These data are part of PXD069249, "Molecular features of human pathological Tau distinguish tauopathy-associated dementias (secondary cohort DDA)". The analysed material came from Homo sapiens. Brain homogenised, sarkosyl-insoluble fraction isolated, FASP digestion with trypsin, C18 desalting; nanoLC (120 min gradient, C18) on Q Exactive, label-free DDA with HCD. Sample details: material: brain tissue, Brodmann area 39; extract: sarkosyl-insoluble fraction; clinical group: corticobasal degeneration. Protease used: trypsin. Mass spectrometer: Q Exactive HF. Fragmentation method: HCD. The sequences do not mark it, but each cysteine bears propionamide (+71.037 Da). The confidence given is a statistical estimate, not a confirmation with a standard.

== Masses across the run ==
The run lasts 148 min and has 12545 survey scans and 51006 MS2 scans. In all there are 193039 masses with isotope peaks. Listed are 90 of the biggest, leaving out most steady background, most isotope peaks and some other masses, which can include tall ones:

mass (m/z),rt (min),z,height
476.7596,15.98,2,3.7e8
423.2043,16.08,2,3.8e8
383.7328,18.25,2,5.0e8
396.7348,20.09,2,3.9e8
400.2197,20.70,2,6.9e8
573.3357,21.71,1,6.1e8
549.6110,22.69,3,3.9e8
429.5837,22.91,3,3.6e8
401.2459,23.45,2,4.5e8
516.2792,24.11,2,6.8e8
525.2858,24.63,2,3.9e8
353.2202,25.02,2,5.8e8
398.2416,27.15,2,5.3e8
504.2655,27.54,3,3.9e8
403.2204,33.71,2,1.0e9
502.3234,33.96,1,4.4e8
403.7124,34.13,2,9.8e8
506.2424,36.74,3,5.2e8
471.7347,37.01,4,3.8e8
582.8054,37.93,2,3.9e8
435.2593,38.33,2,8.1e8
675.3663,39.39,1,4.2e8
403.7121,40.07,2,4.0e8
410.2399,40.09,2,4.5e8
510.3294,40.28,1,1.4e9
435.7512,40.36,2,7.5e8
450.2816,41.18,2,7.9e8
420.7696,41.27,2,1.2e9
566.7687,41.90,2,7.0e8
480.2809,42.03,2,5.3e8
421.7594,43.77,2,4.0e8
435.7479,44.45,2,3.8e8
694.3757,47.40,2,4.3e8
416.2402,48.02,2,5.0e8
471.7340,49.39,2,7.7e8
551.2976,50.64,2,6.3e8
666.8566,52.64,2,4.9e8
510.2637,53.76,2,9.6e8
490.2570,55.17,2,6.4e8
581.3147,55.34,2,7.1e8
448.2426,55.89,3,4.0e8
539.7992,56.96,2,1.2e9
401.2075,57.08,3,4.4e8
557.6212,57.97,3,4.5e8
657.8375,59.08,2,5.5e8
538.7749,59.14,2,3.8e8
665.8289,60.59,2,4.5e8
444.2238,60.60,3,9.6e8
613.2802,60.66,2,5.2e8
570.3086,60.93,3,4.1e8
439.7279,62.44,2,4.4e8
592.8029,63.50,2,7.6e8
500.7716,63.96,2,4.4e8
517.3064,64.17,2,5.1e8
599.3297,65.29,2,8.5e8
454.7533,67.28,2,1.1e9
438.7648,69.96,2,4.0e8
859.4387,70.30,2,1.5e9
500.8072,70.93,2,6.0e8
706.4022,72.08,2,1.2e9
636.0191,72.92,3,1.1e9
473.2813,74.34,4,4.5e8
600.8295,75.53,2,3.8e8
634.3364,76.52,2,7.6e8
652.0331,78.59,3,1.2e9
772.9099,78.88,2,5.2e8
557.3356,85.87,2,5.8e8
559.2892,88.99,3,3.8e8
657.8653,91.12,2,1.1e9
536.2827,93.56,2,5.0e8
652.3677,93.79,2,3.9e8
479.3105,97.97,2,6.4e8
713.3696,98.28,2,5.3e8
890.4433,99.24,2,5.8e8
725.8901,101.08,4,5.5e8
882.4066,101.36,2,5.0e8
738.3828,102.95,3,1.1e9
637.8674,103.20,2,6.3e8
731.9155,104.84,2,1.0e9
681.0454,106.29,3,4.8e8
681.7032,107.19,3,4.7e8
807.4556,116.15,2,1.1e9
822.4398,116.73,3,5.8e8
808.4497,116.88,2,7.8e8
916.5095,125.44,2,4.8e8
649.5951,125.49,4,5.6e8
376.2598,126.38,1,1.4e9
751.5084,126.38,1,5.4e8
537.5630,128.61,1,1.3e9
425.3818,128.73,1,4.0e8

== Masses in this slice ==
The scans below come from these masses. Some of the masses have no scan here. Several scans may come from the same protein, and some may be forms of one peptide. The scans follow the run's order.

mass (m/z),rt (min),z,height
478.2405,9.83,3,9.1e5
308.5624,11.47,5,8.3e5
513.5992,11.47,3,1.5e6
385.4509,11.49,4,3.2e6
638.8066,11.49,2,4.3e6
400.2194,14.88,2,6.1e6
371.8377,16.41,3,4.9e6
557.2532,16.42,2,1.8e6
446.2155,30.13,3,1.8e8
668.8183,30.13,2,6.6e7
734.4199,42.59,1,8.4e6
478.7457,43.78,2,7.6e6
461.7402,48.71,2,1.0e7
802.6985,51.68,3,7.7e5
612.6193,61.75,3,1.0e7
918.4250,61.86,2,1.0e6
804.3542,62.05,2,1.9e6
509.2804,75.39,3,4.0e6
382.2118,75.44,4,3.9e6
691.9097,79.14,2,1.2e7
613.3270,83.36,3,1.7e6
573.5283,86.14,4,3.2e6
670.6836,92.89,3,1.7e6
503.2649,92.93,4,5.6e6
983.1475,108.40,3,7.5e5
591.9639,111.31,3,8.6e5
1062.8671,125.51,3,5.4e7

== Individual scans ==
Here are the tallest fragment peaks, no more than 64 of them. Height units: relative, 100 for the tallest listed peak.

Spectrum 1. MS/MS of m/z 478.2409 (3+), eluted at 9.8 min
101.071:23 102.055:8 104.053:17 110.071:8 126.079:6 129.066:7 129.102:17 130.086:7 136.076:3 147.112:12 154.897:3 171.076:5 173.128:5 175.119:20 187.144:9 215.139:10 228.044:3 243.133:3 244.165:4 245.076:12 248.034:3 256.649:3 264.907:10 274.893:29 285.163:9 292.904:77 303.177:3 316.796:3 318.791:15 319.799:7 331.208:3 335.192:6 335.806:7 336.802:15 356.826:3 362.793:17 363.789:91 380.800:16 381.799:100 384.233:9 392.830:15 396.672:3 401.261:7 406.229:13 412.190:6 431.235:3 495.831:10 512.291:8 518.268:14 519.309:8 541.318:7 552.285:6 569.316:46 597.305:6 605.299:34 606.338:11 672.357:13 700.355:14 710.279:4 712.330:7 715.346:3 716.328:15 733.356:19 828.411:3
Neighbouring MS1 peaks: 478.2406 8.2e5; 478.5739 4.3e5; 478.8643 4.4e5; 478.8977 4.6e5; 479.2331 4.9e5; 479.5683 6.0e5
Shortlist:
1. RQVQGMQSSQQR, confident, 99%
Protein: V-type proton ATPase subunit G 2 (ATP6V1G2, O95670)
Labelled peaks:
569.32,b(5)
605.30,y(5)
101.07,imm(Q)
175.12,y(1)
733.36,y(6)
104.05,imm(M)
716.33,y(6)-NH3
518.27,y(4)
700.36,b(6)
672.36,a(6)
384.23,b(3)
285.16,b(2)
512.29,b(4)
541.32,a(5)
552.29,b(5)-NH3
303.18,y(2)
715.35,y(6)-H2O
828.41,b(7)
256.65,b(4)²⁺
431.24,y(3)

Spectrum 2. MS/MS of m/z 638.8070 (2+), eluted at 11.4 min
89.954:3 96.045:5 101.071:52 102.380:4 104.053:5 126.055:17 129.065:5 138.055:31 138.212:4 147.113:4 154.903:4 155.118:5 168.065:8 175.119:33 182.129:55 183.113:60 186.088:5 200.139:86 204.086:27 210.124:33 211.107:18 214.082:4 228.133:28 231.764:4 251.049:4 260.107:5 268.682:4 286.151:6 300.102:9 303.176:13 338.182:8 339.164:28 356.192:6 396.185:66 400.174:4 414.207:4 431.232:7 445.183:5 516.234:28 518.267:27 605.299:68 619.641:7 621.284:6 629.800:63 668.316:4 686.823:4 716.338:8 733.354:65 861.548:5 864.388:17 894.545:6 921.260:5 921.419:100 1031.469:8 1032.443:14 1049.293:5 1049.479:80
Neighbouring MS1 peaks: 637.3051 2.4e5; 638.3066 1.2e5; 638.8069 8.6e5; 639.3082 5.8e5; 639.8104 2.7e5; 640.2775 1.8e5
Compared with scan 1, this peptide measures about 156.10 Da lighter. Shared peaks include that scan's y(1), y(2), y(3), y(4), y(5) and y(6). Shifted by that mass: that scan's b(3) to 228.13 (b(2) here), b(4) to 356.19 (b(3) here).
Shortlist:
1. QVQGMQSSQQR, confident, 99%
Protein: V-type proton ATPase subunit G 2 (ATP6V1G2, O95670)
Labelled peaks:
921.42,y(8)
200.14,a(2)
1049.48,y(9)
605.30,y(5)
396.19,b(4)-NH3
733.35,y(6)
629.80,parent-H2O²⁺
101.07,a(1)
210.12,b(2)-H2O
175.12,y(1)
339.16,b(3)-NH3
516.23,y(9)-H2O²⁺
228.13,b(2)
518.27,y(4)
211.11,b(2)-NH3
864.39,y(7)
1032.44,y(9)-NH3
303.18,y(2)
338.18,b(3)-H2O
1031.47,y(9)-H2O
716.34,y(6)-NH3
431.23,y(3)
356.19,b(3)
286.15,y(2)-NH3
104.05,imm(M)
260.11,MQ internal
186.09,QG internal
445.18,QGMQ internal
414.21,y(3)-NH3

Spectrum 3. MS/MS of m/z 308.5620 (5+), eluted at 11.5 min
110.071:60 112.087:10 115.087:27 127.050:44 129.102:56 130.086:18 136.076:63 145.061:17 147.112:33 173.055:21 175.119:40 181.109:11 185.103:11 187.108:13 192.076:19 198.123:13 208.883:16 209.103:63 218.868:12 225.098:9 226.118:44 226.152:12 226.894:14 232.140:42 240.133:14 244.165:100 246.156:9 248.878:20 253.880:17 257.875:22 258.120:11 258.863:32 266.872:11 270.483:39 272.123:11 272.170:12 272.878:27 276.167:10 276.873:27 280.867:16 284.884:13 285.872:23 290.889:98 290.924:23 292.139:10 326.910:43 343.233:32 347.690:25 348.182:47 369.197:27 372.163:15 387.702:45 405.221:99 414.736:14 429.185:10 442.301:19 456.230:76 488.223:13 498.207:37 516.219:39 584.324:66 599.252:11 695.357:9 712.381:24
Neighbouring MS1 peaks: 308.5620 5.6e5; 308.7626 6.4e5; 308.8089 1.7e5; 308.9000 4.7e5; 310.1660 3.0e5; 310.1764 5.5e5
Shortlist:
1. TAHYGSLPQKSHGR, confident, 99%
Protein: Myelin basic protein (MBP, P02686)
Labelled peaks:
405.22,y(7)²⁺
456.23,y(4)
584.32,y(5)
136.08,imm(Y)
110.07,imm(H)
348.18,y(6)-NH3²⁺
232.14,y(2)
175.12,y(1)
270.48,y(7)³⁺
369.20,y(3)
347.69,y(6)-H2O²⁺
712.38,y(6)
372.16,AHY internal
185.10,y(3)²⁺
599.25,b(6)-H2O
429.19,AHYG internal
292.14,b(3)-H2O
112.09,imm(R-NH3)
695.36,y(6)-NH3

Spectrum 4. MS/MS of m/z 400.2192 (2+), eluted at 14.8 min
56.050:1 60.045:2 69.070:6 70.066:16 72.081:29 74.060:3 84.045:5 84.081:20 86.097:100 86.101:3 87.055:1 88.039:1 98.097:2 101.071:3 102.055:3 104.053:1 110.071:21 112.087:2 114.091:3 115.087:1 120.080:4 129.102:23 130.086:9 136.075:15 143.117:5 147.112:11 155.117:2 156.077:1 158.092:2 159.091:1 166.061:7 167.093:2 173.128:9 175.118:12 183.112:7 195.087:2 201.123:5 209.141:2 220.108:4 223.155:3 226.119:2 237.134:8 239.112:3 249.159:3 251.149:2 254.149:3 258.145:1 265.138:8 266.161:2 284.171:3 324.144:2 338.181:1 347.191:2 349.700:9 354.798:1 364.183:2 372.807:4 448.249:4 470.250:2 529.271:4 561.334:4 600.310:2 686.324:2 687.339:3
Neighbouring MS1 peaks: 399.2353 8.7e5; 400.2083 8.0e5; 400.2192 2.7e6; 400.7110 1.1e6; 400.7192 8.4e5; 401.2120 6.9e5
Shortlist:
1. IHTTAEK, probable, 85%
Protein: 12S rRNA N(4)-cytidine methyltransferase METTL15 (METTL15, A6NJ78) (or a close relative)
Labelled peaks:
86.10,imm(L/I)
129.10,y(1)-H2O
110.07,imm(H)
84.08,imm(K-NH3)
147.11,y(1)
130.09,y(1)-NH3
84.05,imm(E-H2O)
448.25,y(4)
74.06,imm(T)
223.16,a(2)
102.06,imm(E)
251.15,b(2)
347.19,y(3)
258.15,y(2)-H2O

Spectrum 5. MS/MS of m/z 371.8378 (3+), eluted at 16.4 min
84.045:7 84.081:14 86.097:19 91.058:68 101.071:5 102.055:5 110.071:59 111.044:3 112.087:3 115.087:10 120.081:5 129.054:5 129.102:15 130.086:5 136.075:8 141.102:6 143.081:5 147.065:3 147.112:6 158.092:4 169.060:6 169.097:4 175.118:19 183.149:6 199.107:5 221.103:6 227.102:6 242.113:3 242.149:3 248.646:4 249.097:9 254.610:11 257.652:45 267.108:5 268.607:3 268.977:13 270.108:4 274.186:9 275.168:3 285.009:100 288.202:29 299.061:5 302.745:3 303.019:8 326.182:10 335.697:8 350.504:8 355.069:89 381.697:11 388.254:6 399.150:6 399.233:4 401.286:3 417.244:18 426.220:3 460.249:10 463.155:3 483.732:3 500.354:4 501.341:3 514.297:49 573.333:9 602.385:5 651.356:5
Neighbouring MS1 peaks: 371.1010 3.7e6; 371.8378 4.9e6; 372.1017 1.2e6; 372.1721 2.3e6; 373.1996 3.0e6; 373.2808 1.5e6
Shortlist:
1. M[Oxidation]DAEHPELR, confident, 99%
Protein: Secernin-1 (SCRN1, Q12765)
Labelled peaks:
110.07,imm(H)
514.30,y(4)
257.65,y(4)²⁺
288.20,y(2)
175.12,y(1)
86.10,imm(L/I)
417.24,y(3)
381.70,y(6)-H2O²⁺
326.18,y(5)²⁺
350.50,parent-CH4SO³⁺
84.05,imm(E-H2O)
399.15,b(4)-CH4SO
102.06,imm(E)
651.36,y(5)
270.11,b(3)-CH4SO
399.23,y(3)-H2O
158.09,y(1)-NH3
248.65,y(4)-H2O²⁺
426.22,y(7)²⁺
112.09,imm(R-NH3)
483.73,y(8)²⁺

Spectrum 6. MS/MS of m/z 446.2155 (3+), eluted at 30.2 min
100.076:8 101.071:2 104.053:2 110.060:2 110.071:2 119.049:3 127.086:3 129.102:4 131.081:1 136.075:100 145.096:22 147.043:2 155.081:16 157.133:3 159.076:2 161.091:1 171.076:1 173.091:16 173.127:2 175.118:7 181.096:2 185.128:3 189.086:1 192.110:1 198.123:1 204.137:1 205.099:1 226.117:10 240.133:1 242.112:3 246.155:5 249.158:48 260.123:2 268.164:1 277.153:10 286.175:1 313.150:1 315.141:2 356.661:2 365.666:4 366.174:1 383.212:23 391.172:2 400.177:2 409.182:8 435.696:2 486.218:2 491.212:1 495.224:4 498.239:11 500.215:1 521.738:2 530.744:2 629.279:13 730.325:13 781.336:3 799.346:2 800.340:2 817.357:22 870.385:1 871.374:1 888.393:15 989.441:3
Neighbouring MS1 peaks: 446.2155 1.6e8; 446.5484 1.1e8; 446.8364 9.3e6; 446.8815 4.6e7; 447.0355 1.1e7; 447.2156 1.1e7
Shortlist:
1. YLATASTMDHAR, confident, 99%
Protein: Myelin basic protein (MBP, P02686)
Labelled peaks:
136.08,imm(Y)
249.16,a(2)
383.21,y(3)
817.36,y(7)
145.10,AT-CO internal
173.09,AT internal
155.08,AT-H2O internal
888.39,y(8)
730.33,y(6)
629.28,y(5)
498.24,y(4)
277.15,b(2)
409.18,y(7)²⁺
175.12,y(1)
246.16,y(2)
365.67,y(6)²⁺
495.22,y(9)²⁺
157.13,LA-CO internal
242.11,TAS-H2O internal
185.13,LA internal
989.44,y(9)
356.66,y(6)-H2O²⁺
530.74,y(10)²⁺
799.35,y(7)-H2O
486.22,y(9)-H2O²⁺
400.18,y(7)-H2O²⁺
521.74,y(10)-H2O²⁺
104.05,imm(M)
315.14,y(5)²⁺
110.07,imm(H)
159.08,AS internal
260.12,TAS internal
435.70,y(8)-H2O²⁺
870.39,y(8)-H2O
871.37,y(8)-NH3
131.08,AS-CO internal
171.08,ST-H2O internal
268.16,LAT-H2O internal
286.18,LAT internal
189.09,ST internal
192.11,y(3)²⁺
161.09,ST-CO internal

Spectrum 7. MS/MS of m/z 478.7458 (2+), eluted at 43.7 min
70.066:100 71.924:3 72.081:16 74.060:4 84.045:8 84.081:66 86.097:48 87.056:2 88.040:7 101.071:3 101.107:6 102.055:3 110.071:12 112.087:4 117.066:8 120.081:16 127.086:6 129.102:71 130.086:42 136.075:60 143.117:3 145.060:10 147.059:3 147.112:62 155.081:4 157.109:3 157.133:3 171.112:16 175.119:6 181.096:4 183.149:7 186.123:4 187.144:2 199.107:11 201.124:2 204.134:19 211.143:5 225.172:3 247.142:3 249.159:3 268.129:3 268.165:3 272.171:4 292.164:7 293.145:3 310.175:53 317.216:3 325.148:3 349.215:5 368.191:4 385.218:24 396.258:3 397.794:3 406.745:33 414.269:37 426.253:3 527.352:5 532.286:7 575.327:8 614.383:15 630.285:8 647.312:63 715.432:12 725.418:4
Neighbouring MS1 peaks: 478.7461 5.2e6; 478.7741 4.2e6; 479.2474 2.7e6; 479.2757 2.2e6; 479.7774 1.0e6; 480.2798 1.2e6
Shortlist:
1. RLDFDYK, confident, 99%
Protein: Endophilin-A1 (SH3GL2, Q99962) (or a close relative)
Labelled peaks:
129.10,y(1)-H2O
84.08,imm(K-NH3)
647.31,b(5)
147.11,y(1)
136.08,imm(Y)
310.18,y(2)
86.10,imm(L/I)
130.09,y(1)-NH3
385.22,b(3)
120.08,imm(F)
630.29,b(5)-NH3
532.29,b(4)
292.16,y(2)-H2O
88.04,imm(D)
101.11,imm(K)
368.19,b(3)-NH3
112.09,imm(R-NH3)
293.15,y(2)-NH3
Further peaks fit a co-eluting peptide: SGPTSLPLGK, charge 2, m/z 478.78; its peaks: b(2) 145.06, y(2) 204.13, y(3) 317.22, y(4) 414.27, y(5) 527.35, y(6) 614.38, y(7) 715.43

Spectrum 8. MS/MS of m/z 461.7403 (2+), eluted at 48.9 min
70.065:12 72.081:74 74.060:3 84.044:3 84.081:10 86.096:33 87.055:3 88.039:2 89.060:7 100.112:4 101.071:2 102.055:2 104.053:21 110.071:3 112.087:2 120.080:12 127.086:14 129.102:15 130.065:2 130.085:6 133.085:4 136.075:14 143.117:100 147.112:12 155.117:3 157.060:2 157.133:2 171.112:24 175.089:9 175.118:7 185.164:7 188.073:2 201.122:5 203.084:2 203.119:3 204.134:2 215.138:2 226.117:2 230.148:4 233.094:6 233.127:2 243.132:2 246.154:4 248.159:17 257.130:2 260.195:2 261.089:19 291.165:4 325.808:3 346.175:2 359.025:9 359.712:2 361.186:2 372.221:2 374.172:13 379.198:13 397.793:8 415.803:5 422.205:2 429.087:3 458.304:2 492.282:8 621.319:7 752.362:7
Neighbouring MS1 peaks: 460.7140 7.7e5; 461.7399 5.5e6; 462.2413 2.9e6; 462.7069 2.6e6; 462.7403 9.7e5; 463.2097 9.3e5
Shortlist:
1. AVMEIMTK, confident, 99%
Protein: Endophilin-A1 (SH3GL2, Q99962)
Labelled peaks:
143.12,a(2)
72.08,imm(V)
86.10,imm(L/I)
171.11,b(2)
104.05,imm(M)
261.09,ME internal
248.16,y(2)
129.10,y(1)-H2O
379.20,y(3)
374.17,MEI internal
147.11,y(1)
84.08,imm(K-NH3)
492.28,y(4)
752.36,y(6)
621.32,y(5)
233.09,MT internal
130.09,y(1)-NH3
230.15,y(2)-H2O
74.06,imm(T)
84.04,imm(E-H2O)
102.06,imm(E)
243.13,EI internal
361.19,y(3)-H2O
346.18,IMT internal
215.14,EI-CO internal

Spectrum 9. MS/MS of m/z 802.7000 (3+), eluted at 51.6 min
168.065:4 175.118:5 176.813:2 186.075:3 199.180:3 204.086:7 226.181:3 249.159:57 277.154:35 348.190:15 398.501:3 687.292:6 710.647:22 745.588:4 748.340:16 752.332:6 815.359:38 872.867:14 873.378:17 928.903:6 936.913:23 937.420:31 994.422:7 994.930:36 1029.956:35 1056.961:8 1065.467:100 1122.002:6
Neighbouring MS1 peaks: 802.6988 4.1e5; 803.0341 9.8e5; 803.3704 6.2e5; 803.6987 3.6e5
Shortlist:
1. YLATASTM[Oxidation]DHARHGFLPRHR with an iron(III) ion in place of three protons (+52.911 Da); the site is not settled, unlikely, 35%
Protein: Myelin basic protein (MBP, P02686), if the peptide is right
Labelled peaks:
1065.47,y(18)²⁺
249.16,a(2)
1029.96,y(17)²⁺
277.15,b(2)
710.65,y(18)³⁺
748.34,y(19)³⁺
348.19,b(3)
1056.96,y(18)-NH3²⁺
1122.00,y(19)²⁺
175.12,y(1)

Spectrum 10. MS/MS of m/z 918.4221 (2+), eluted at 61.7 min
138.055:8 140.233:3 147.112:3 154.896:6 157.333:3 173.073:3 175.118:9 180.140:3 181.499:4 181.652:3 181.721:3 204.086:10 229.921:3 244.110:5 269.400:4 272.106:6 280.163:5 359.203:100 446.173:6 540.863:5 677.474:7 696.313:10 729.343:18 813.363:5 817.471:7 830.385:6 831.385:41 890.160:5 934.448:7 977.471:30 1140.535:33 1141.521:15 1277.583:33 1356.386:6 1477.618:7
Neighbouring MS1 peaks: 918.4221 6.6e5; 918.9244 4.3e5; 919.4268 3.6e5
Shortlist:
1. SSPCIHYFTGTPDPSR, confident, 99%
Protein: Secernin-1 (SCRN1, Q12765)
Labelled peaks:
359.20,y(3)
831.39,y(14)²⁺
1140.54,y(10)
1277.58,y(11)
977.47,y(9)
729.34,y(7)
696.31,b(6)
175.12,y(1)
1477.62,b(13)
272.11,PC internal
830.39,y(8)
446.17,b(4)
244.11,PC-CO internal
813.36,y(8)-NH3

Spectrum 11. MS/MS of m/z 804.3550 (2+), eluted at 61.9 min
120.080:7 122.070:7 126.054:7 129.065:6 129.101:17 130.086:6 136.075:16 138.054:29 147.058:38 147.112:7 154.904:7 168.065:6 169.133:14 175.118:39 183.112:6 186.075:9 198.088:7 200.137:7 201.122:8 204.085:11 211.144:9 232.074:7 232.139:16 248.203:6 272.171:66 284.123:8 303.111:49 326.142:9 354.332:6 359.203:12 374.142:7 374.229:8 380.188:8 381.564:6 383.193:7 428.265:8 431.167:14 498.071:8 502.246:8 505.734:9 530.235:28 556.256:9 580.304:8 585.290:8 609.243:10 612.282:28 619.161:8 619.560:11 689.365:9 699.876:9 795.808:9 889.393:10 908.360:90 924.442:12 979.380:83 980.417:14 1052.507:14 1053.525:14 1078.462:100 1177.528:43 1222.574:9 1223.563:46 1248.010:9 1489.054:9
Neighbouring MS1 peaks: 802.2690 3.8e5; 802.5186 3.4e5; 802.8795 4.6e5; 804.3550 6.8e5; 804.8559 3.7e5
Shortlist:
1. AGCQVVAPSDMMDGR, confident, 99%
Protein: Delta-aminolevulinic acid dehydratase (ALAD, P13716)
Labelled peaks:
1078.46,y(10)
908.36,y(8)
979.38,y(9)
303.11,b(3)
1177.53,y(11)
175.12,y(1)
612.28,b(6)-NH3
530.24,b(5)
232.14,y(2)
431.17,b(4)
609.24,y(5)
232.07,GC internal
129.07,b(2)

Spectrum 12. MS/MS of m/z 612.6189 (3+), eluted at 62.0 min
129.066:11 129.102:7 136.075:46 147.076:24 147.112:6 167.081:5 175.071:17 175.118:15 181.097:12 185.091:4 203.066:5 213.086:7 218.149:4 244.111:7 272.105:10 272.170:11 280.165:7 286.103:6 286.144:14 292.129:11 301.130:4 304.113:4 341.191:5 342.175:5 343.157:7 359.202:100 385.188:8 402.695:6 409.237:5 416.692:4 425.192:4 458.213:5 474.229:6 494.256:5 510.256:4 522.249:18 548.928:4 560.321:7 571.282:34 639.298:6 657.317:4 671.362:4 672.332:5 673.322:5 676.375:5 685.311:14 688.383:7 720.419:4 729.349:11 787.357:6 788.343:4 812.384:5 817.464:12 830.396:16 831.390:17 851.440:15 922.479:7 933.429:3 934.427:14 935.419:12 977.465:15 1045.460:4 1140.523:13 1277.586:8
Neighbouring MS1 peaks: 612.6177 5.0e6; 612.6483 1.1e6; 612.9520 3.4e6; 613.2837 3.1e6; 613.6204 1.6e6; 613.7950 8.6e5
Same neutral mass as scan 10, in a different charge state and at about the same time. Shared peaks include scan 10's y(1), y(3), y(7), y(8), y(9), y(10), y(11) and y(14)²⁺.
Shortlist:
1. SSPCIHYFTGTPDPSR, confident, 99%
Protein: Secernin-1 (SCRN1, Q12765)
Labelled peaks:
359.20,y(3)
136.08,imm(Y)
571.28,y(5)
147.08,a(2)
522.25,PCIH internal
175.07,b(2)
831.39,y(14)²⁺
830.40,y(8)
175.12,y(1)
977.47,y(9)
685.31,PCIHY internal
286.14,y(5)²⁺
1140.52,y(10)
729.35,y(7)
272.11,PC internal
1277.59,y(11)
385.19,PCI internal
213.09,PD internal
244.11,PC-CO internal
474.23,y(4)
639.30,y(11)²⁺
812.38,y(8)-H2O
672.33,y(6)
167.08,SP-H2O internal
342.18,y(3)-NH3
341.19,y(3)-H2O
301.13,HY internal
185.09,SP internal
425.19,CIH internal
Further peaks fit a co-eluting peptide: SDTAYQWNLK, charge 2, m/z 613.30; its peaks: y(1) 147.11, b(2) 203.07, b(3) 304.11, y(4) 560.32, y(6) 851.44, y(7) 922.48

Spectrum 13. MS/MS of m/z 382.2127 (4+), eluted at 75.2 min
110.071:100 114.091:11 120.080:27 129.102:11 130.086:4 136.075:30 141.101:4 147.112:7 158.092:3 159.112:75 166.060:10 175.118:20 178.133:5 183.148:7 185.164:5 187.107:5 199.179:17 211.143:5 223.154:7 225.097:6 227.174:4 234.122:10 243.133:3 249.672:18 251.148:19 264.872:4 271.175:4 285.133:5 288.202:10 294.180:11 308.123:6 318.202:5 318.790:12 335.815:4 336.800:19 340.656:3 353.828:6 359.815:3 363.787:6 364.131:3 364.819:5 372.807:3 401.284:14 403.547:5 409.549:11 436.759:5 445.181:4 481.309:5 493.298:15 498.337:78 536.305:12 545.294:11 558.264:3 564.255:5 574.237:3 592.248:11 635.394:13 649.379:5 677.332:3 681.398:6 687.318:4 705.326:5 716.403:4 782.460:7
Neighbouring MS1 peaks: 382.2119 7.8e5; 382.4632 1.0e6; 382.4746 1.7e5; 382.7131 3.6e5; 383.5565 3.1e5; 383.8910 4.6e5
Shortlist:
1. SVLHSGYFHPLLR, confident, 99%
Protein: Delta-aminolevulinic acid dehydratase (ALAD, P13716)
Labelled peaks:
110.07,imm(H)
498.34,y(4)
159.11,a(2)
136.08,imm(Y)
120.08,imm(F)
175.12,y(1)
251.15,LH internal
249.67,y(4)²⁺
199.18,LL-CO internal
401.28,y(3)
635.39,y(5)
409.55,y(10)³⁺
545.29,y(9)²⁺
288.20,y(2)
223.15,LH-CO internal
183.15,PL-CO internal
782.46,y(6)
308.12,SGY internal
225.10,HS internal
211.14,PL internal
285.13,FH internal
318.20,y(5)²⁺
481.31,y(4)-NH3
187.11,b(2)
271.18,y(2)-NH3
445.18,HSGY internal
227.17,LL internal
158.09,y(1)-NH3

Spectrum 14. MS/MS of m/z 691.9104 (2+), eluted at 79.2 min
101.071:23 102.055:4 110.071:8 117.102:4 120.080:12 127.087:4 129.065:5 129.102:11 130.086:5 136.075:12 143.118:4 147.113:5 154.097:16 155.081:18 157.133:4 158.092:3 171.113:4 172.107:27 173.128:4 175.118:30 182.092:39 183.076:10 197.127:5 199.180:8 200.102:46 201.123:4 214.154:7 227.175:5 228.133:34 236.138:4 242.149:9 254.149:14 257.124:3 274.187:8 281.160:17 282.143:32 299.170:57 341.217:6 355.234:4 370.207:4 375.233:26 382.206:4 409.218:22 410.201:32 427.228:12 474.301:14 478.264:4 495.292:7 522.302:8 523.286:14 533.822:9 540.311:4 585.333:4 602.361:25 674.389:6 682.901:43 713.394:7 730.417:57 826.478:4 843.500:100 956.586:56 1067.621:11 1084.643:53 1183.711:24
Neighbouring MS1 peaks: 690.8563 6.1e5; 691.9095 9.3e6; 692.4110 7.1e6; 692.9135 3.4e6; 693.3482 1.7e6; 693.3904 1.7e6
Shortlist:
1. QAVQILQQVTVR, confident, 99%
Protein: Endophilin-A1 (SH3GL2, Q99962)
Labelled peaks:
843.50,y(7)
299.17,b(3)
730.42,y(6)
956.59,y(8)
1084.64,y(9)
200.10,b(2)
682.90,parent-H2O²⁺
182.09,b(2)-H2O
228.13,VQ internal
410.20,b(4)-NH3
282.14,b(3)-NH3
175.12,y(1)
172.11,a(2)
375.23,y(3)
602.36,y(5)
1183.71,y(10)
101.07,a(1)
409.22,b(4)-H2O
281.16,b(3)-H2O
474.30,y(4)
523.29,b(5)-NH3
427.23,b(4)
1067.62,y(9)-NH3
183.08,b(2)-NH3
242.15,QI internal
533.82,y(9)-H2O²⁺
522.30,b(5)-H2O
199.18,IL-CO internal
274.19,y(2)
713.39,y(6)-NH3
214.15,QI-CO internal
341.22,VQI internal
227.18,IL internal
143.12,AV-CO internal
201.12,VT internal
826.48,y(7)-NH3
370.21,LQQ internal
171.11,AV internal
173.13,VT-CO internal
355.23,QIL internal
585.33,y(5)-NH3
540.31,b(5)
257.12,QQ internal
158.09,y(1)-NH3

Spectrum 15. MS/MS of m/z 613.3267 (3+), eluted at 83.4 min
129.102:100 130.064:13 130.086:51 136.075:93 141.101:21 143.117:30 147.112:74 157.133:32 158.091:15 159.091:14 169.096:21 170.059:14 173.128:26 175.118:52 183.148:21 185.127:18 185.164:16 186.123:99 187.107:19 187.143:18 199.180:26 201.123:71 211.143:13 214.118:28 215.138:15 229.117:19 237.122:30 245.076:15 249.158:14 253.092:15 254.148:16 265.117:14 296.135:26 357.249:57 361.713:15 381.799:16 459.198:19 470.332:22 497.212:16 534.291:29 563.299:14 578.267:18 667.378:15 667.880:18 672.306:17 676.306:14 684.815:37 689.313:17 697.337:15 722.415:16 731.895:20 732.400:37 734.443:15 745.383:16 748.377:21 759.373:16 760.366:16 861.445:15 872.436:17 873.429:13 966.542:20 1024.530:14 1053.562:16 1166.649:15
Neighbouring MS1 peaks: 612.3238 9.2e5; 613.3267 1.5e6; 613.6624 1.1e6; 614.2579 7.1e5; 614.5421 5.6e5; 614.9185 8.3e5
Shortlist:
1. NVTGHYISPFHDIPLK, confident, 99%
Protein: Inorganic pyrophosphatase 2, mitochondrial (PPA2, Q9H2U2)
Labelled peaks:
129.10,y(1)-H2O
186.12,a(2)
136.08,imm(Y)
147.11,y(1)
357.25,y(3)
130.09,y(1)-NH3
684.82,b(12)²⁺
214.12,b(2)
296.14,TGH internal
470.33,y(4)
966.54,y(8)
459.20,TGHY internal
672.31,b(6)
872.44,b(8)
497.21,PFHD internal
1053.56,y(9)
722.42,y(6)
361.71,y(6)²⁺
1166.65,y(10)
676.31,b(12)-NH3²⁺

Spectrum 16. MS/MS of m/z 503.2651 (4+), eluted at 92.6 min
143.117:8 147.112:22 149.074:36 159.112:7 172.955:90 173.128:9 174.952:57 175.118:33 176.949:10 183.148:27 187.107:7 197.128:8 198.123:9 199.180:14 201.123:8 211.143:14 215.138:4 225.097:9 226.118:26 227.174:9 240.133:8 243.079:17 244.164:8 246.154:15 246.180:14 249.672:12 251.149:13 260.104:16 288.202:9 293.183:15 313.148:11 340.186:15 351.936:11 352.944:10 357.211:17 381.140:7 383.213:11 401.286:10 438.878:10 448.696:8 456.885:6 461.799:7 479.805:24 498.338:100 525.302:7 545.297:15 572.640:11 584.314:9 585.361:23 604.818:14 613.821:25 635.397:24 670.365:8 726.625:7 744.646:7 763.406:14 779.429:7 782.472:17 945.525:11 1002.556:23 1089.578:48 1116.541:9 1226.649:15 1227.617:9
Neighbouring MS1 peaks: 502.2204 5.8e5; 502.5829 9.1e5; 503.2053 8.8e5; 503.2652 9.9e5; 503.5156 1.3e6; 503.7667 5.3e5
Relative to scan 13, the neutral mass is about 484.21 Da heavier. The peaks in common include that scan's y(1), y(2), y(3), y(4), y(4)²⁺, y(5), y(6) and y(9)²⁺.
Shortlist:
1. MQPQSVLHSGYFHPLLR, confident, 99%
Protein: Delta-aminolevulinic acid dehydratase (ALAD, P13716)
Labelled peaks:
498.34,y(4)
1089.58,y(9)
175.12,y(1)
613.82,y(10)²⁺
635.40,y(5)
1002.56,y(8)
243.08,b(2)-NH3
782.47,y(6)
260.10,b(2)
545.30,y(9)²⁺
1226.65,y(10)
604.82,y(10)-H2O²⁺
763.41,y(13)²⁺
249.67,y(4)²⁺
313.15,PQS internal
945.53,y(7)
401.29,y(3)
584.31,y(15)³⁺
288.20,y(2)
670.37,y(11)²⁺
525.30,PQSVL internal

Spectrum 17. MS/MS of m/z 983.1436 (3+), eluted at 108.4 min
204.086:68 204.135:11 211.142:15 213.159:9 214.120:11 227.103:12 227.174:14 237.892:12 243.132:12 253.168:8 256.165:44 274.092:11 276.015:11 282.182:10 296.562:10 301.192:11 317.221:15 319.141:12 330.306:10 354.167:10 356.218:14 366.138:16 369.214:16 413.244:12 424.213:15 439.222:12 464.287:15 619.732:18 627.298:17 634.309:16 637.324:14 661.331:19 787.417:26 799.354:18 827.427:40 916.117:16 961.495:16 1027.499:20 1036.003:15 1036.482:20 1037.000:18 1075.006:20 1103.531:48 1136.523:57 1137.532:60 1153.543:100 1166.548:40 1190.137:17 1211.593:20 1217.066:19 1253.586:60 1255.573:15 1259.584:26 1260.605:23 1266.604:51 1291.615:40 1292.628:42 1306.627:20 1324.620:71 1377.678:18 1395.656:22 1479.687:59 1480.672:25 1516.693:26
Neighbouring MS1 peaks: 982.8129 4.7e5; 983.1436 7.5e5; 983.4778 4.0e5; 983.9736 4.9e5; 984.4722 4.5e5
Shortlist:
1. SLVESVSSSPNKESNEEEQVWHFLGK isolated at M+1, likely, 70%
Protein: Inorganic pyrophosphatase 2, mitochondrial (PPA2, Q9H2U2), if the peptide is right
Labelled peaks:
1166.55,y(20)²⁺
1259.58,y(22)²⁺
787.42,y(6)
1027.50,y(17)-NH3²⁺
464.29,y(4)
1036.00,y(17)²⁺
317.22,y(3)
204.14,y(2)
282.18,b(3)-H2O

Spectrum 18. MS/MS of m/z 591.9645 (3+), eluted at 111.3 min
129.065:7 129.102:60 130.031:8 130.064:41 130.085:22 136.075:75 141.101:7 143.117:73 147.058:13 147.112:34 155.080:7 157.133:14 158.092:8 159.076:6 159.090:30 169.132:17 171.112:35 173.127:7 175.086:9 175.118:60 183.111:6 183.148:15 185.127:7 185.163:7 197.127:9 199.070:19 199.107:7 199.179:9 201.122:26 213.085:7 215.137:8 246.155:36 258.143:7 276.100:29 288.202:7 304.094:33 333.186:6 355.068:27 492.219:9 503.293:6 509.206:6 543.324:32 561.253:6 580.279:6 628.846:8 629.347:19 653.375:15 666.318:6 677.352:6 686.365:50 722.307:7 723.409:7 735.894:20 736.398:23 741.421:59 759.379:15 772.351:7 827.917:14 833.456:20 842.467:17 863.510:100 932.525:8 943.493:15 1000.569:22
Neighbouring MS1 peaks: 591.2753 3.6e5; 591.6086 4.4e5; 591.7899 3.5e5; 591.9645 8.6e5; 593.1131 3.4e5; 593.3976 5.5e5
Shortlist:
1. CEVN[Deamidated]GAGAHPLFAFLR, probable, 95%
Protein: Glutathione peroxidase 1 (GPX1, P07203)
Labelled peaks:
863.51,y(7)
175.12,y(1)
686.37,y(13)²⁺
304.09,b(2)
276.10,a(2)
736.40,y(14)²⁺+i
1000.57,y(8)
735.89,y(14)²⁺
653.38,y(5)
147.06,a(1)
628.85,y(12)²⁺
158.09,y(1)-NH3
288.20,y(2)
561.25,b(11)²⁺

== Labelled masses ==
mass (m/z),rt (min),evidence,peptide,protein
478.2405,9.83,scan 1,RQVQGMQSSQQR,ATP6V1G2
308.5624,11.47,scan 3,TAHYGSLPQKSHGR,MBP
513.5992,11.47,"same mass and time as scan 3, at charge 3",TAHYGSLPQKSHGR,MBP
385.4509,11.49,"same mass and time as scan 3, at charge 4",TAHYGSLPQKSHGR,MBP
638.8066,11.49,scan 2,QVQGMQSSQQR,ATP6V1G2
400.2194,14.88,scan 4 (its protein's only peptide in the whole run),IHTTAEK,METTL15 (or a close relative) (rests on one peptide)
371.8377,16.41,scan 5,M[Oxidation]DAEHPELR,SCRN1
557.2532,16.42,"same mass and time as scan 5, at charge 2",M[Oxidation]DAEHPELR,SCRN1
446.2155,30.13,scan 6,YLATASTMDHAR,MBP
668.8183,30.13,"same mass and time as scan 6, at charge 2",YLATASTMDHAR,MBP
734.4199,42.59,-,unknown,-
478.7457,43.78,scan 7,RLDFDYK,SH3GL2 (or a close relative)
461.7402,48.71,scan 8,AVMEIMTK,SH3GL2
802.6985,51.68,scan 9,YLATASTM[Oxidation]DHARHGFLPRHR with an iron(III) ion in place of three protons (+52.911 Da); the site is not settled (only a guess),"MBP, if the peptide is right"
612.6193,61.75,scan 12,SSPCIHYFTGTPDPSR,SCRN1
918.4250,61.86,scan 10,SSPCIHYFTGTPDPSR,SCRN1
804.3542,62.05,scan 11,AGCQVVAPSDMMDGR,ALAD
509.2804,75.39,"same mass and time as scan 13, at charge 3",SVLHSGYFHPLLR,ALAD
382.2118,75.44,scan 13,SVLHSGYFHPLLR,ALAD
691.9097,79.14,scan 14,QAVQILQQVTVR,SH3GL2
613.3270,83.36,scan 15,NVTGHYISPFHDIPLK,PPA2
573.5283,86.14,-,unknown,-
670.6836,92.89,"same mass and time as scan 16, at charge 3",MQPQSVLHSGYFHPLLR,ALAD
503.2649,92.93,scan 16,MQPQSVLHSGYFHPLLR,ALAD
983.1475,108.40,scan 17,SLVESVSSSPNKESNEEEQVWHFLGK isolated at M+1 (uncertain),"PPA2, if the peptide is right"
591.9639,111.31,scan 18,CEVN[Deamidated]GAGAHPLFAFLR,GPX1
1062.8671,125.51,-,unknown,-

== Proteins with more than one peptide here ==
- Scans 1 and 2: 2 peptides of V-type proton ATPase subunit G 2 (ATP6V1G2, O95670). These scans cover residues 79-90 of its 118 residues.
- Scans 3 and 6: 2 peptides of Myelin basic protein (MBP, P02686). These scans cover residues 148-159 and 200-213 of its 304 residues. Scan 9 may belong here too.
- Scans 5, 10 and 12: 2 peptides of Secernin-1 (SCRN1, Q12765). These scans cover residues 197-205 and 287-302 of its 414 residues.
- Scans 7, 8 and 14: 3 peptides of Endophilin-A1 (SH3GL2, Q99962). These scans cover residues 46-53, 165-171 and 228-239 of its 352 residues. 1 of the peptides could also come from a close relative.
- Scans 11, 13 and 16: 3 peptides of Delta-aminolevulinic acid dehydratase (ALAD, P13716). These scans cover residues 1-17 and 160-174 of its 330 residues.